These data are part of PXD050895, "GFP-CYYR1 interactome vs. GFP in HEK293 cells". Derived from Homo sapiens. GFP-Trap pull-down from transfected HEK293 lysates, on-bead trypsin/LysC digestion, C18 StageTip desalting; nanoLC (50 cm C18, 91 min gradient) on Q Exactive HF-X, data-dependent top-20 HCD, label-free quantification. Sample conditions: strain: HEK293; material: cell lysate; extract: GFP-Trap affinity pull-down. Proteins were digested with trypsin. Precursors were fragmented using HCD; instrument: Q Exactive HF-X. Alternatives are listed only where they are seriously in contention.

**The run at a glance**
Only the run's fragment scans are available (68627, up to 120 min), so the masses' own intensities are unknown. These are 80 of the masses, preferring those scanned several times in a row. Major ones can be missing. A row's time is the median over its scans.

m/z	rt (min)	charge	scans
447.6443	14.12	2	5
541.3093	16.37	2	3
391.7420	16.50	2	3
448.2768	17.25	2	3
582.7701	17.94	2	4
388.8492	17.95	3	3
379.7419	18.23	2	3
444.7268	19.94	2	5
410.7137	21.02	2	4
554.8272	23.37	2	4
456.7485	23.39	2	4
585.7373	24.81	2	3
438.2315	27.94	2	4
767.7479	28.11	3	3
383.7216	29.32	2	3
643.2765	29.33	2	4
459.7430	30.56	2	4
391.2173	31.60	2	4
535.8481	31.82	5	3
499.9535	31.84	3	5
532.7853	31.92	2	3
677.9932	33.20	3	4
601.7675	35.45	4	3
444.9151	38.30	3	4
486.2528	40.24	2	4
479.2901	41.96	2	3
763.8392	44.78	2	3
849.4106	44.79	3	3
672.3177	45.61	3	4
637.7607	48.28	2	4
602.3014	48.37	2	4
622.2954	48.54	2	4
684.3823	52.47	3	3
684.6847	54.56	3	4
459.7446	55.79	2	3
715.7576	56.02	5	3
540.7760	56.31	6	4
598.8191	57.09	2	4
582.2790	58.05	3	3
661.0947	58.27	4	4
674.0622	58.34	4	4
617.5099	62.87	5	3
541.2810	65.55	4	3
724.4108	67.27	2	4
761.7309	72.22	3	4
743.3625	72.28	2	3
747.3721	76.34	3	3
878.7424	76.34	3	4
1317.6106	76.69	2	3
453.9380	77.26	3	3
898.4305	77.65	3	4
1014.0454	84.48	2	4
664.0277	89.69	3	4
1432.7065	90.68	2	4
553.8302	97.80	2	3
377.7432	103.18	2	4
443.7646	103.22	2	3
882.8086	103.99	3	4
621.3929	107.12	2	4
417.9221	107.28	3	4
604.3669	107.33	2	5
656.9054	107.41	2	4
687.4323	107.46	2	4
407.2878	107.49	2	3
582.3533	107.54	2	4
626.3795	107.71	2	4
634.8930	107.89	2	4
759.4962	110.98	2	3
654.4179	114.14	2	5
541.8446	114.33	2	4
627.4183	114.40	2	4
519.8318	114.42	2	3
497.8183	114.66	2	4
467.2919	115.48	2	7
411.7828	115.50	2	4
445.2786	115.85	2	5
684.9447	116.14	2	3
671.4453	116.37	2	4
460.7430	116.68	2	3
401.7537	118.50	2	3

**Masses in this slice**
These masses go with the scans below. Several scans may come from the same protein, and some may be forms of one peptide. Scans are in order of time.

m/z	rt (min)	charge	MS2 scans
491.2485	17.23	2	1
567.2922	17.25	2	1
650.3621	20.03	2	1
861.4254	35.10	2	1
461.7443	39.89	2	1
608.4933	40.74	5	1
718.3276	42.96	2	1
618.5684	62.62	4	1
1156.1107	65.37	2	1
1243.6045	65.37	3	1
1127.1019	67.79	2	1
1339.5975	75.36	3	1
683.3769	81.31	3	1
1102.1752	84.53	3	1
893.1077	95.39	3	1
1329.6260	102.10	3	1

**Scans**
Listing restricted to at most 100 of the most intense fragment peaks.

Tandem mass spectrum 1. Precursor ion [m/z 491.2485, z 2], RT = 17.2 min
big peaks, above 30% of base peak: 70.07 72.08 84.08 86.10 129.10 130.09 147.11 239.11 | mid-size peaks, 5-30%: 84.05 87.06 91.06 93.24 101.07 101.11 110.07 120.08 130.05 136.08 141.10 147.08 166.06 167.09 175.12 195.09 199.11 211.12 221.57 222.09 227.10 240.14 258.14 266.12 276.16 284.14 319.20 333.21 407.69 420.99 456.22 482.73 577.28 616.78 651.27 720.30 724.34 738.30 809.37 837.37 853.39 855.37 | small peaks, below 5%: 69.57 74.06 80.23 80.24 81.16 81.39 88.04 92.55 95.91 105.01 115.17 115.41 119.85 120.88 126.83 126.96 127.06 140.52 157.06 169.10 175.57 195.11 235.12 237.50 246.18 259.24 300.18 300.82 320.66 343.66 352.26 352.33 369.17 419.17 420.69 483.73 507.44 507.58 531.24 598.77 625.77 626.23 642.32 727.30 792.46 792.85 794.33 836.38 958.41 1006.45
Assignment: KEFEETAK (prob. 98%)
Protein: Baculoviral IAP repeat-containing protein 5 (BIRC5, O15392)
Ions assigned:
147.11  y1
319.20  y3
577.28  y5
724.34  y6
853.39  y7
258.14  b2
129.10  y1-H2O
130.09  y1-NH3
836.38  y7-NH3
240.14  b2-H2O
101.11  a1
482.73  precursor-NH3(2+)
74.06  immonium T
84.05  immonium E-H2O
84.08  immonium K-NH3
120.08  immonium F

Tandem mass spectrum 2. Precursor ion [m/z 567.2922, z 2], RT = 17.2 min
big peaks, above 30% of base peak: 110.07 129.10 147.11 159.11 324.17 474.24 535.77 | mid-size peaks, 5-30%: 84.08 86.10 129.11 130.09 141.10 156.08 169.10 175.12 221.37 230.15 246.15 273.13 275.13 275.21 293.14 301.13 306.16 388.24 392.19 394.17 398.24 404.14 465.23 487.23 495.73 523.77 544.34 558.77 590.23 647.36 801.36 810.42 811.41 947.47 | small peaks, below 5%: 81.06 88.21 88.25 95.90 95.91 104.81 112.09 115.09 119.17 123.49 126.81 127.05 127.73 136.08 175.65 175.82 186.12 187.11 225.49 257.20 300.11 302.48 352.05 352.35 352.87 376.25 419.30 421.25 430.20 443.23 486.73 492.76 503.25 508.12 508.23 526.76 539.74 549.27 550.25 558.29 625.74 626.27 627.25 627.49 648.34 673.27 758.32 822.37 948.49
Assignment: SVHYCPATKK (prob. 99%)
Protein: DNA replication licensing factor MCM3 (MCM3, P25205)
Ions assigned:
147.11  y1
275.21  y2
376.25  y3
544.34  y5
647.36  y6
810.42  y7
947.47  y8
474.24  y8(2+)
523.77  y9(2+)
187.11  b2
324.17  b3
487.23  b4
590.23  b5
758.32  b7
430.20  b8(2+)
129.10  y1-H2O
130.09  y1-NH3
257.20  y2-H2O
465.23  y8-H2O(2+)
169.10  b2-H2O
306.16  b3-H2O
159.11  a2
558.29  precursor-H2O(2+)
558.77  precursor-NH3(2+)
230.15  int. TK
273.13  int. HY-CO
301.13  int. HY
398.24  int. PATK
404.14  int. HYC
84.08  immonium K-NH3
110.07  immonium H
136.08  immonium Y

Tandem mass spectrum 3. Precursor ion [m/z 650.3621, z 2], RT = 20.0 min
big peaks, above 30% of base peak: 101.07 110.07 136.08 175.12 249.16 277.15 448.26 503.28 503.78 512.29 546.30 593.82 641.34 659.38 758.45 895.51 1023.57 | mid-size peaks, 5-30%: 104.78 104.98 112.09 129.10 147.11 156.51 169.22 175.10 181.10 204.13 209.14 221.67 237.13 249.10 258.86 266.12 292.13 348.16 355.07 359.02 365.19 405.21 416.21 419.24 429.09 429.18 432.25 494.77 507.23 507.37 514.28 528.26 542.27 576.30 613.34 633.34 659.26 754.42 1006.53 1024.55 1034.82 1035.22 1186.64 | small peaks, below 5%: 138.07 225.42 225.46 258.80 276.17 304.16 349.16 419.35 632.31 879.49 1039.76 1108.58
Assignment: IYQHVINKER (prob. 99%)
Protein: CTP synthase 2 (CTPS2, Q9NRF8)
Ions assigned:
175.12  y1
304.16  y2
432.25  y3
546.30  y4
659.38  y5
758.45  y6
895.51  y7
448.26  y7(2+)
1023.57  y8
512.29  y8(2+)
1186.64  y9
593.82  y9(2+)
277.15  b2
405.21  b3
542.27  b4
641.34  b5
754.42  b6
1006.53  y8-NH3
503.28  y8-H2O(2+)
503.78  y8-NH3(2+)
1108.58  b9-NH3
249.16  a2
514.28  a4
613.34  a5
209.14  int. HV-CO
237.13  int. HV
266.12  int. QH
292.13  int. YQ
429.18  int. YQH
528.26  int. YQHV
101.07  immonium Q
110.07  immonium H
112.09  immonium R-NH3
136.08  immonium Y

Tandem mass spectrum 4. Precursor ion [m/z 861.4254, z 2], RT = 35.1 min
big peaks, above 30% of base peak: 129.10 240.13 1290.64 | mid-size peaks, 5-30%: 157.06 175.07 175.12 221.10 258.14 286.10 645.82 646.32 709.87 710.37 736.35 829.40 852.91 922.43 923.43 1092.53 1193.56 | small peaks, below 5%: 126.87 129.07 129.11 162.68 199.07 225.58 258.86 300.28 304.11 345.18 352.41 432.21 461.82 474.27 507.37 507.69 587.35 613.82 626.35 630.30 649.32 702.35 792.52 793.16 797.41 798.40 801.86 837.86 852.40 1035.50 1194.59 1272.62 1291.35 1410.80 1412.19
Assignment: SSEKPTGLWSTASSQR (prob. 99%)
Protein: LIM domain-containing protein 1 (LIMD1, Q9UGP4)
Ions assigned:
175.12  y1
649.32  y6
736.35  y7
922.43  y8
1092.53  y10
1290.64  y12
645.82  y12(2+)
709.87  y13(2+)
175.07  b2
304.11  b3
432.21  b4
630.30  b6
1272.62  y12-H2O
157.06  b2-H2O
286.10  b3-H2O
852.91  precursor-NH3(2+)
345.18  int. SEK
129.11  immonium R
646.32  y12(2+) M+1

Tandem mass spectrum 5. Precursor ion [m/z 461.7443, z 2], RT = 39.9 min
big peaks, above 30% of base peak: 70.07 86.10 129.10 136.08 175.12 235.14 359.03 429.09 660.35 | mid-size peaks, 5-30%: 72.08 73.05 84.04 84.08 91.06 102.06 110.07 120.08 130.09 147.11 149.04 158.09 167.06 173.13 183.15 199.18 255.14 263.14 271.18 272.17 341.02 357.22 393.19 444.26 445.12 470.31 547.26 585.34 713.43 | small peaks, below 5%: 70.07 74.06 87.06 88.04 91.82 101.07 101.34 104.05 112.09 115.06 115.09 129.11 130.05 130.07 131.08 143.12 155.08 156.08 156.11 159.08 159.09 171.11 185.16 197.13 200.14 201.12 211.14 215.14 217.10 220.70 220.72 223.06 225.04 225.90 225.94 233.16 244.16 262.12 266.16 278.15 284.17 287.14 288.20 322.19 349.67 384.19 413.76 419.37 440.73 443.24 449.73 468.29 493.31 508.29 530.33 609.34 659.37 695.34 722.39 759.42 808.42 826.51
Assignment: YVLCTAPR (prob. 99%)
Protein: DNA replication licensing factor MCM3 (MCM3, P25205)
Ions assigned:
175.12  y1
272.17  y2
444.26  y4
547.26  y5
660.35  y6
759.42  y7
263.14  b2
158.09  y1-NH3
255.14  y2-NH3
235.14  a2
217.10  int. LC
70.07  immonium P
72.08  immonium V
74.06  immonium T
86.10  immonium L/I
112.09  immonium R-NH3
129.11  immonium R
136.08  immonium Y

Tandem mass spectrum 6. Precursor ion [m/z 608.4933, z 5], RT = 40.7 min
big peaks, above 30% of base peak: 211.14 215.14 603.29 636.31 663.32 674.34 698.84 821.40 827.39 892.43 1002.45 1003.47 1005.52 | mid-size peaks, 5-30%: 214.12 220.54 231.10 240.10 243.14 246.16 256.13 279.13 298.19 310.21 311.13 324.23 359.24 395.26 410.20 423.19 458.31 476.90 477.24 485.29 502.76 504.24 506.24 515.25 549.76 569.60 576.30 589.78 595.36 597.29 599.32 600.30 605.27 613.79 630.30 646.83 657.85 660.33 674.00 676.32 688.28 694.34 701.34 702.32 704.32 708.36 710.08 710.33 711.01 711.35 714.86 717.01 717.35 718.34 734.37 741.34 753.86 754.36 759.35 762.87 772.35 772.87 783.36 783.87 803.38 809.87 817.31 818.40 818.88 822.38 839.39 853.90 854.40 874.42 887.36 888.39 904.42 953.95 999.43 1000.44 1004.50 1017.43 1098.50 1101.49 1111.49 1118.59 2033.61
Assignment: SLKEEDGEEIVTYDHLCKNCHHVIAR (prob. 90%)
Protein: Protein Churchill (CHURC1, Q8WUH1)
Ions assigned:
246.16  y2
359.24  y3
458.31  y4
595.36  y5
298.19  y5(2+)
702.32  b6
759.35  b7
888.39  b8
1017.43  b9
818.40  y7-NH3
741.34  b7-H2O
999.43  b9-H2O

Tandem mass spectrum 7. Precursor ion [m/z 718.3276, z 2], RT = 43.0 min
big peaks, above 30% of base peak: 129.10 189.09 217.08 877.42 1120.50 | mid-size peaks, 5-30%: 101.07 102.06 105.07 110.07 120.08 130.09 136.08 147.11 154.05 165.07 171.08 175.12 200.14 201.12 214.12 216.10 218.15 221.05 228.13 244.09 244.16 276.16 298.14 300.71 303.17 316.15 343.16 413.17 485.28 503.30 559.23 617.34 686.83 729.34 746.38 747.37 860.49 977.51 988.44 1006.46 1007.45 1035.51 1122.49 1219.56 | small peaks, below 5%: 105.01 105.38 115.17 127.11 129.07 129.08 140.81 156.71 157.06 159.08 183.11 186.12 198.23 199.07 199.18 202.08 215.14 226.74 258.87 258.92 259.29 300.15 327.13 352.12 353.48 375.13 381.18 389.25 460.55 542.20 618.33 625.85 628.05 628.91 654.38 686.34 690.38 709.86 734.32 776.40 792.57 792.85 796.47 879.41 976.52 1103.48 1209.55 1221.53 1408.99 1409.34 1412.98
Assignment: SEVNEMENNLTR (prob. 99%)
Protein: TGF-beta-activated kinase 1 and MAP3K7-binding protein 2 (TAB2, Q9NYJ8)
Ions assigned:
175.12  y1
276.16  y2
389.25  y3
503.30  y4
617.34  y5
746.38  y6
877.42  y7
1006.46  y8
1120.50  y9
1219.56  y10
217.08  b2
316.15  b3
559.23  b5
485.28  y4-H2O
729.34  y6-NH3
988.44  y8-H2O
1103.48  y9-NH3
199.07  b2-H2O
298.14  b3-H2O
413.17  b4-NH3
542.20  b5-NH3
189.09  a2
186.12  int. VN-CO
200.14  int. NL-CO
214.12  int. VN
215.14  int. LT
216.10  int. NE-CO
228.13  int. NL
244.09  int. NE
343.16  int. EVN
375.13  int. NEM
102.06  immonium E

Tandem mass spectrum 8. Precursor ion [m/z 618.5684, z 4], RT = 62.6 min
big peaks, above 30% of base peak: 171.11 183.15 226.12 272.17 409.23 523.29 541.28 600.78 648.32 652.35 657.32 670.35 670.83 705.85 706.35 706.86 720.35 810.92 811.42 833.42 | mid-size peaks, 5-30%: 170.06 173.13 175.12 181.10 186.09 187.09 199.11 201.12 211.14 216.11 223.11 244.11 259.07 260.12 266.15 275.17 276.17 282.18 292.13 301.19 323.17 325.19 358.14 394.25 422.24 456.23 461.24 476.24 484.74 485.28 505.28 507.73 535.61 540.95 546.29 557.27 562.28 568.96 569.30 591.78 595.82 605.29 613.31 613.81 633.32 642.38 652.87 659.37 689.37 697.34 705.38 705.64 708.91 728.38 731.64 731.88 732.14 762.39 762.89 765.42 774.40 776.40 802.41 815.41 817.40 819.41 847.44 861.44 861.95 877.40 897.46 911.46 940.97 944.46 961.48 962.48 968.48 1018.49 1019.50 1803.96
Assignment: RENFCNIHVSLVPQLSATGEQK with an M+1 precursor (prob. 99%)
Protein: CTP synthase 2 (CTPS2, Q9NRF8)
Ions assigned:
275.17  y2
461.24  y4
562.28  y5
633.32  y6
720.35  y7
833.42  y8
961.48  y9
877.40  b7
507.73  b8(2+)
557.27  b9(2+)
600.78  b10(2+)
657.32  b11(2+)
706.86  b12(2+)
819.41  b14(2+)
613.31  b16(3+)
944.46  y9-NH3
1803.96  y17-NH3
591.78  b10-H2O(2+)
648.32  b11-H2O(2+)
613.81  precursor-H2O(4+)
260.12  int. SAT
325.19  int. VPQ
962.48  y9 M+1

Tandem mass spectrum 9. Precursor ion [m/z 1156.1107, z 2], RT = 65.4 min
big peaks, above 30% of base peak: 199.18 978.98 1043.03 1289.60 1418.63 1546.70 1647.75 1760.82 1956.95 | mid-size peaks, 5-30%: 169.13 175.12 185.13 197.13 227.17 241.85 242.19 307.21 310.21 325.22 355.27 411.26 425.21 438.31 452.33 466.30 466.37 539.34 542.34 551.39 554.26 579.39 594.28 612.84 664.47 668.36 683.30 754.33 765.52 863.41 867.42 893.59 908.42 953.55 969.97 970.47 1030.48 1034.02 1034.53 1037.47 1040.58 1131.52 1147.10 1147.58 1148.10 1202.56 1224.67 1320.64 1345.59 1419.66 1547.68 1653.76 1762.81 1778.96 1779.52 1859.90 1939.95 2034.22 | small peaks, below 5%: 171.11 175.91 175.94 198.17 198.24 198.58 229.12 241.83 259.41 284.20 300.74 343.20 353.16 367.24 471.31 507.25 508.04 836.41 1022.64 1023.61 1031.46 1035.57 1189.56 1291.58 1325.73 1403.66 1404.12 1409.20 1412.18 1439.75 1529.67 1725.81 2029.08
Assignment: IIKPVLTQESATYIAEEYSR (prob. 99%)
Protein: DNA replication licensing factor MCM3 (MCM3, P25205)
Ions assigned:
175.12  y1
425.21  y3
554.26  y4
683.30  y5
754.33  y6
867.42  y7
1030.48  y8
1131.52  y9
1202.56  y10
1289.60  y11
1418.63  y12
1546.70  y13
1647.75  y14
1760.82  y15
1859.90  y16
1956.95  y17
978.98  y17(2+)
1043.03  y18(2+)
227.17  b2
355.27  b3
452.33  b4
551.39  b5
664.47  b6
765.52  b7
893.59  b8
1529.67  y13-NH3
1939.95  y17-NH3
969.97  y17-H2O(2+)
970.47  y17-NH3(2+)
1034.02  y18-H2O(2+)
1034.53  y18-NH3(2+)
199.18  a2
1147.10  precursor-H2O(2+)
1147.58  precursor-NH3(2+)
169.13  int. PV-CO
185.13  int. IA
197.13  int. PV
242.19  int. IK
310.21  int. PVL
325.22  int. KPV
343.20  int. LTQ
411.26  int. PVLT
438.31  int. IKPV
668.36  int. PVLTQE

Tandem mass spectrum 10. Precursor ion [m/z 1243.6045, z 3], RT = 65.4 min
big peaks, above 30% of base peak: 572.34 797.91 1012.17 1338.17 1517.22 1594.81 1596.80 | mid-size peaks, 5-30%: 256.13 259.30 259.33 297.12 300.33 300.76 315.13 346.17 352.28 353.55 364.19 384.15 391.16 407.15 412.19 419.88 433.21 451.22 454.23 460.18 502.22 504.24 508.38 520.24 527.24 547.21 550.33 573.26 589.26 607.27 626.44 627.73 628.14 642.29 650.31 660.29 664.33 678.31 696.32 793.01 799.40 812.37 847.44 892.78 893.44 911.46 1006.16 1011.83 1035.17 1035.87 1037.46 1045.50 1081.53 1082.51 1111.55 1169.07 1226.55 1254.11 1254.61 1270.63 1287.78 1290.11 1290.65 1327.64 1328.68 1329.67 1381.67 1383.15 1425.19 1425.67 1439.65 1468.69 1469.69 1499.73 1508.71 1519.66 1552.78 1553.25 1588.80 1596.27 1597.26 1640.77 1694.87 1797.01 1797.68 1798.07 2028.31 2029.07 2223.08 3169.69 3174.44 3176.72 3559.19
Assignment: SYLSSSAPSSSPAGLDGSQQGAVPGLGPKPGCTDLGTGPK (prob. 90%)
Protein: LIM domain-containing protein 1 (LIMD1, Q9UGP4)
Ions assigned:
572.34  y6
1045.50  y11
1270.63  y13
1327.64  y14
664.33  y14(2+)
1594.81  y17
797.91  y17(2+)
847.44  y18(2+)
911.46  y20(2+)
1111.55  y24(2+)
1169.07  y25(2+)
1254.11  y27(2+)
1338.17  y29(2+)
1381.67  y30(2+)
1425.19  y31(2+)
1468.69  y32(2+)
1517.22  y33(2+)
1552.78  y34(2+)
1596.27  y35(2+)
364.19  b3
451.22  b4
696.32  b7
1329.67  y29-NH3(2+)
1508.71  y33-NH3(2+)
346.17  b3-H2O
433.21  b4-H2O
520.24  b5-H2O
607.27  b6-H2O
678.31  b7-H2O
256.13  int. SAP
454.23  int. PAGLD
527.24  int. PSSSPA
550.33  int. PGLGPK
1254.61  y27(2+) M+1

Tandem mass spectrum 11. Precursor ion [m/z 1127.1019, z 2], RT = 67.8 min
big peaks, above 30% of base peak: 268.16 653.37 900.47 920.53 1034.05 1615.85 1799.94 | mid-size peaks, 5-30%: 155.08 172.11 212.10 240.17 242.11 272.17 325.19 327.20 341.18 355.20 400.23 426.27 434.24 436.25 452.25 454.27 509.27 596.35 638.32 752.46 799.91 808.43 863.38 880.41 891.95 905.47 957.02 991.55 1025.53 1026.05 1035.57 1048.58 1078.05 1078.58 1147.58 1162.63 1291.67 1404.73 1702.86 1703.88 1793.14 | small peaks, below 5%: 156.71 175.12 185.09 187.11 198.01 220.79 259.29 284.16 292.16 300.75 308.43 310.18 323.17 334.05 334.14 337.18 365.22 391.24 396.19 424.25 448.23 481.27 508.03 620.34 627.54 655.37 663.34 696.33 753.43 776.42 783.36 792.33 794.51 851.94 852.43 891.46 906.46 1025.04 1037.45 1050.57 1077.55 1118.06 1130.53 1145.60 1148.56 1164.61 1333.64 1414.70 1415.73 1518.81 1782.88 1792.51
Assignment: VSPGLPSPNLENGAPAVGPVQPR (prob. 99%)
Protein: LIM domain-containing protein 1 (LIMD1, Q9UGP4)
Ions assigned:
175.12  y1
272.17  y2
400.23  y3
596.35  y5
653.37  y6
920.53  y9
991.55  y10
1048.58  y11
1162.63  y12
1291.67  y13
1518.81  y15
1615.85  y16
808.43  y16(2+)
1702.86  y17
851.94  y17(2+)
1799.94  y18
900.47  y18(2+)
957.02  y19(2+)
1034.05  y21(2+)
1077.55  y22(2+)
187.11  b2
284.16  b3
341.18  b4
454.27  b5
1145.60  y12-NH3
799.91  y16-NH3(2+)
1782.88  y18-NH3
891.46  y18-H2O(2+)
891.95  y18-NH3(2+)
1025.04  y21-H2O(2+)
1025.53  y21-NH3(2+)
323.17  b4-H2O
436.25  b5-H2O
620.34  b7-H2O
426.27  a5
155.08  int. PG
185.09  int. SP
212.10  int. PN
242.11  int. SPG
268.16  int. PGL
325.19  int. PNL
355.20  int. SPGL
365.22  int. PGLP
396.19  int. PSPN
452.25  int. PGLPS
509.27  int. PSPNL
1078.05  y22(2+) M+1

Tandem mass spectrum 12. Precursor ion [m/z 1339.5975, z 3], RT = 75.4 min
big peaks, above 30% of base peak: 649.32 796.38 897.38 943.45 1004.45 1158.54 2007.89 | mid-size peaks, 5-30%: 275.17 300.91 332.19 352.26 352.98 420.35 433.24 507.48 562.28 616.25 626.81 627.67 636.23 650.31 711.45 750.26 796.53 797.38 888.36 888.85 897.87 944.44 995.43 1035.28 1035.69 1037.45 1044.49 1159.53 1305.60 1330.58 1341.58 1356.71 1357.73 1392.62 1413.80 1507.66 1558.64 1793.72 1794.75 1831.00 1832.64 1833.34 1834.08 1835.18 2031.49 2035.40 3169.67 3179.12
Assignment: no peptide assigned

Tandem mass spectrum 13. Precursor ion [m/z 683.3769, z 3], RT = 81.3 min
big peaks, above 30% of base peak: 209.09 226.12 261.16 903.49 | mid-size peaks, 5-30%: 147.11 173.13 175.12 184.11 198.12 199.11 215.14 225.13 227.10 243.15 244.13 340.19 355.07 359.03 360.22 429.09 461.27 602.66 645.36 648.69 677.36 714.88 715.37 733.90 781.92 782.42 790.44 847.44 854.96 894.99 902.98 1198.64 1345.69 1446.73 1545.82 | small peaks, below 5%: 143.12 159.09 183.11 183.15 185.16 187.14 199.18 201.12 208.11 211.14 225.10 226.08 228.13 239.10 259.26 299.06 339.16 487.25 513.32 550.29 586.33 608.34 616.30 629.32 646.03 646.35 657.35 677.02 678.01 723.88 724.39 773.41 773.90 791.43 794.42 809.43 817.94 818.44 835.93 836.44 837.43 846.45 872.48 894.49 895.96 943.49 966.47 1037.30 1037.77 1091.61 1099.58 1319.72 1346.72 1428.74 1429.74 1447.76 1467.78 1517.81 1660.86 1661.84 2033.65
Assignment: NKPEIFEVIRDVFTVNK (prob. 99%)
Protein: Protein unc-13 homolog B (UNC13B, O14795)
Ions assigned:
147.11  y1
261.16  y2
360.22  y3
461.27  y4
608.34  y5
1091.61  y9
1319.72  y11
733.90  y12(2+)
790.44  y13(2+)
854.96  y14(2+)
903.49  y15(2+)
602.66  y15(3+)
645.36  y16(3+)
243.15  b2
794.42  b13(2+)
894.49  b15(2+)
244.13  y2-NH3
781.92  y13-NH3(2+)
846.45  y14-NH3(2+)
894.99  y15-NH3(2+)
225.13  b2-H2O
226.12  b2-NH3
835.93  b14-H2O(2+)
836.44  b14-NH3(2+)
677.36  precursor-H2O(3+)
173.13  int. TV-CO
183.11  int. TV-H2O
199.11  int. PE-CO
201.12  int. TV
209.09  int. PE-H2O
227.10  int. PE
340.19  int. PEI
487.25  int. PEIF
782.42  y13-NH3(2+) M+1

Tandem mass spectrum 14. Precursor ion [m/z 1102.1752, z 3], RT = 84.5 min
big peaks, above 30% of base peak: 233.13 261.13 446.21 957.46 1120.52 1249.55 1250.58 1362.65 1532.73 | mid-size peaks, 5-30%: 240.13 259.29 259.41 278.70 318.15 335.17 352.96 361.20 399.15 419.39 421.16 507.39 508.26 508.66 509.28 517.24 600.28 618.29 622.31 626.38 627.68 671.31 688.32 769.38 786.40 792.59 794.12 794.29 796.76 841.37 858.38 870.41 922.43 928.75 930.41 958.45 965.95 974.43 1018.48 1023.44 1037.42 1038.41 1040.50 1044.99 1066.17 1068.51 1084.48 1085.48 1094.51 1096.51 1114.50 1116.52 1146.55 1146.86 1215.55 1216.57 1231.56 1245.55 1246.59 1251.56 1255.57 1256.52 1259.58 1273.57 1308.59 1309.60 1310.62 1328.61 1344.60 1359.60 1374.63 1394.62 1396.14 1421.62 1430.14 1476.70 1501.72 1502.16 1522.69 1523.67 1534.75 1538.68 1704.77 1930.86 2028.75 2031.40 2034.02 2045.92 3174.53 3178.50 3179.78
Assignment: M(+15.99)IGQATAADQEKNPEGDGLLEYSTFNFWR (prob. 99%)
Protein: Protein AF1q (MLLT11, Q13015)
Ions assigned:
361.20  y2
508.26  y3
622.31  y4
769.38  y5
870.41  y6
957.46  y7
1120.52  y8
1249.55  y9
1362.65  y10
1532.73  y12
1704.77  y14
1930.86  y16
965.95  y16(2+)
1215.55  y20(2+)
1308.59  y22(2+)
1394.62  y24(2+)
1430.14  y25(2+)
1522.69  y27(2+)
261.13  b2
318.15  b3
446.21  b4
517.24  b5
618.29  b6
1374.63  b13
1231.56  y9-H2O
1344.60  y10-H2O
1421.62  y25-NH3(2+)
600.28  b6-H2O
671.31  b7-H2O
858.38  b9-NH3
1114.50  b11-H2O
1310.62  b13-CH4SO
1084.48  b21-NH3(2+)
1259.58  b24-H2O(2+)
233.13  a2
1096.51  precursor-NH3(3+)
399.15  int. PEGD

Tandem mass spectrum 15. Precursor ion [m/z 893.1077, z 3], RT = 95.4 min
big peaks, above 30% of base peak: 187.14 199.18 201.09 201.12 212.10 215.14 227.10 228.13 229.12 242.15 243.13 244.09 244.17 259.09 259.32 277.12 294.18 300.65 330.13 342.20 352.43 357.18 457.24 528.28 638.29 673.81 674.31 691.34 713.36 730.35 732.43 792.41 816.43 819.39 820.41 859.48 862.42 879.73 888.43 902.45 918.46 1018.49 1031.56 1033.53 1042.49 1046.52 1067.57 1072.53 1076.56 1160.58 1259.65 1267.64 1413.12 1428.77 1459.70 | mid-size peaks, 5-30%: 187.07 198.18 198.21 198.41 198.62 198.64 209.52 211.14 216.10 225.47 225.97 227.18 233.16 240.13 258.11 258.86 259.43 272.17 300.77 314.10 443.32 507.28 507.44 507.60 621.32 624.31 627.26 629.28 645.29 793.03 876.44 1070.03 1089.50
Assignment: MSKTVDLQDAEEAVELVQYAYFK (prob. 99%)
Protein: DNA replication licensing factor MCM3 (MCM3, P25205)
Ions assigned:
294.18  y2
457.24  y3
528.28  y4
691.34  y5
819.39  y6
918.46  y7
1031.56  y8
1160.58  y9
1259.65  y10
820.41  y21(3+)
1018.49  b9
1089.50  b10
674.31  b12(2+)
621.32  y10-H2O(2+)
216.10  b4-NH3(2+)
645.29  b6-NH3
330.13  int. AEE
342.20  int. VEL
357.18  int. DLQ

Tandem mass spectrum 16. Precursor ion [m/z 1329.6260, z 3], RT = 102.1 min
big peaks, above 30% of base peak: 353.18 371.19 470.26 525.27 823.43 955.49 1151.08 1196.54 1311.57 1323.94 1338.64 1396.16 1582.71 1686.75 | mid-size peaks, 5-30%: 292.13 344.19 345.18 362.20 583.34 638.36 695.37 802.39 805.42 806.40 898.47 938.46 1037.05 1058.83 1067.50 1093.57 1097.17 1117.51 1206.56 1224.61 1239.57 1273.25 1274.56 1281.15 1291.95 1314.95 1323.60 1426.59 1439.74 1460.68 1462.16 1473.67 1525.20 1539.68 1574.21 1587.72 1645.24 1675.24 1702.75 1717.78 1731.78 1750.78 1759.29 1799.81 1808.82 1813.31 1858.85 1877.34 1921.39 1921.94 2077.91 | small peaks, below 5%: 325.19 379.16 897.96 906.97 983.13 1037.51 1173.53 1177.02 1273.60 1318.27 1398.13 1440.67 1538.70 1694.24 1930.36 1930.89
Assignment: (+42.01)-AGTVVLDDVELREAQRDYLDFLDDEEDQGIYQSK (prob. 99%)
Protein: DNA replication licensing factor MCM3 (MCM3, P25205)
Ions assigned:
362.20  y3
525.27  y4
638.36  y5
695.37  y6
823.43  y7
938.46  y8
1067.50  y9
1196.54  y10
1311.57  y11
1426.59  y12
1539.68  y13
1686.75  y14
2077.91  y17
1274.56  y21(2+)
1473.67  y24(2+)
1587.72  y26(2+)
1645.24  y27(2+)
1702.75  y28(2+)
1759.29  y29(2+)
1808.82  y30(2+)
1291.95  y33(3+)
371.19  b4
470.26  b5
583.34  b6
1439.74  b13
897.96  b16(2+)
955.49  b17(2+)
1093.57  b19(2+)
1151.08  b20(2+)
1224.61  b21(2+)
1281.15  b22(2+)
1338.64  b23(2+)
1396.16  b24(2+)
1460.68  b25(2+)
1525.20  b26(2+)
1582.71  b27(2+)
1675.24  b29(2+)
1731.78  b30(2+)
1813.31  b31(2+)
344.19  y3-H2O
345.18  y3-NH3
805.42  y7-H2O
806.40  y7-NH3
1694.24  y28-NH3(2+)
1750.78  y29-NH3(2+)
1799.81  y30-H2O(2+)
353.18  b4-H2O
1574.21  b27-NH3(2+)
1323.60  precursor-H2O(3+)
1323.94  precursor-NH3(3+)
292.13  int. YQ
379.16  int. YQS
898.47  b16(2+) M+1

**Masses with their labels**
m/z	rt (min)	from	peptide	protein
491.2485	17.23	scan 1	KEFEETAK	BIRC5
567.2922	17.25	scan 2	SVHYCPATKK	MCM3
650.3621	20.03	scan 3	IYQHVINKER	CTPS2
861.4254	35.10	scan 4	SSEKPTGLWSTASSQR	LIMD1
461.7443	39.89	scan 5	YVLCTAPR	MCM3
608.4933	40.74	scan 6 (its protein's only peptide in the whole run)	SLKEEDGEEIVTYDHLCKNCHHVIAR	CHURC1 (rests on one peptide)
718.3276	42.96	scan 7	SEVNEMENNLTR	TAB2
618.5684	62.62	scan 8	RENFCNIHVSLVPQLSATGEQK with an M+1 precursor	CTPS2
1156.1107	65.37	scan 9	IIKPVLTQESATYIAEEYSR	MCM3
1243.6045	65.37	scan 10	SYLSSSAPSSSPAGLDGSQQGAVPGLGPKPGCTDLGTGPK	LIMD1
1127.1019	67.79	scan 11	VSPGLPSPNLENGAPAVGPVQPR	LIMD1
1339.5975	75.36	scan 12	unknown	-
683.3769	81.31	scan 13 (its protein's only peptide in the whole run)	NKPEIFEVIRDVFTVNK	UNC13B (rests on one peptide)
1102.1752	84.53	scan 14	M(+15.99)IGQATAADQEKNPEGDGLLEYSTFNFWR	MLLT11
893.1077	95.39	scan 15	MSKTVDLQDAEEAVELVQYAYFK	MCM3
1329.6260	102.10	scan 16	(+42.01)-AGTVVLDDVELREAQRDYLDFLDDEEDQGIYQSK	MCM3

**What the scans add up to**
- Scans 2, 5, 9, 15 and 16: 5 peptides of DNA replication licensing factor MCM3 (MCM3, P25205). These scans cover residues 2-35, 144-153, 357-364, 577-596 and 633-655 of its 808 residues.
- Scans 3 and 8: 2 peptides of CTP synthase 2 (CTPS2, Q9NRF8). These scans cover residues 93-102 and 172-193 of its 586 residues.
- Scans 4, 10 and 11: 3 peptides of LIM domain-containing protein 1 (LIMD1, Q9UGP4). These scans cover residues 255-293 and 343-382 of its 676 residues.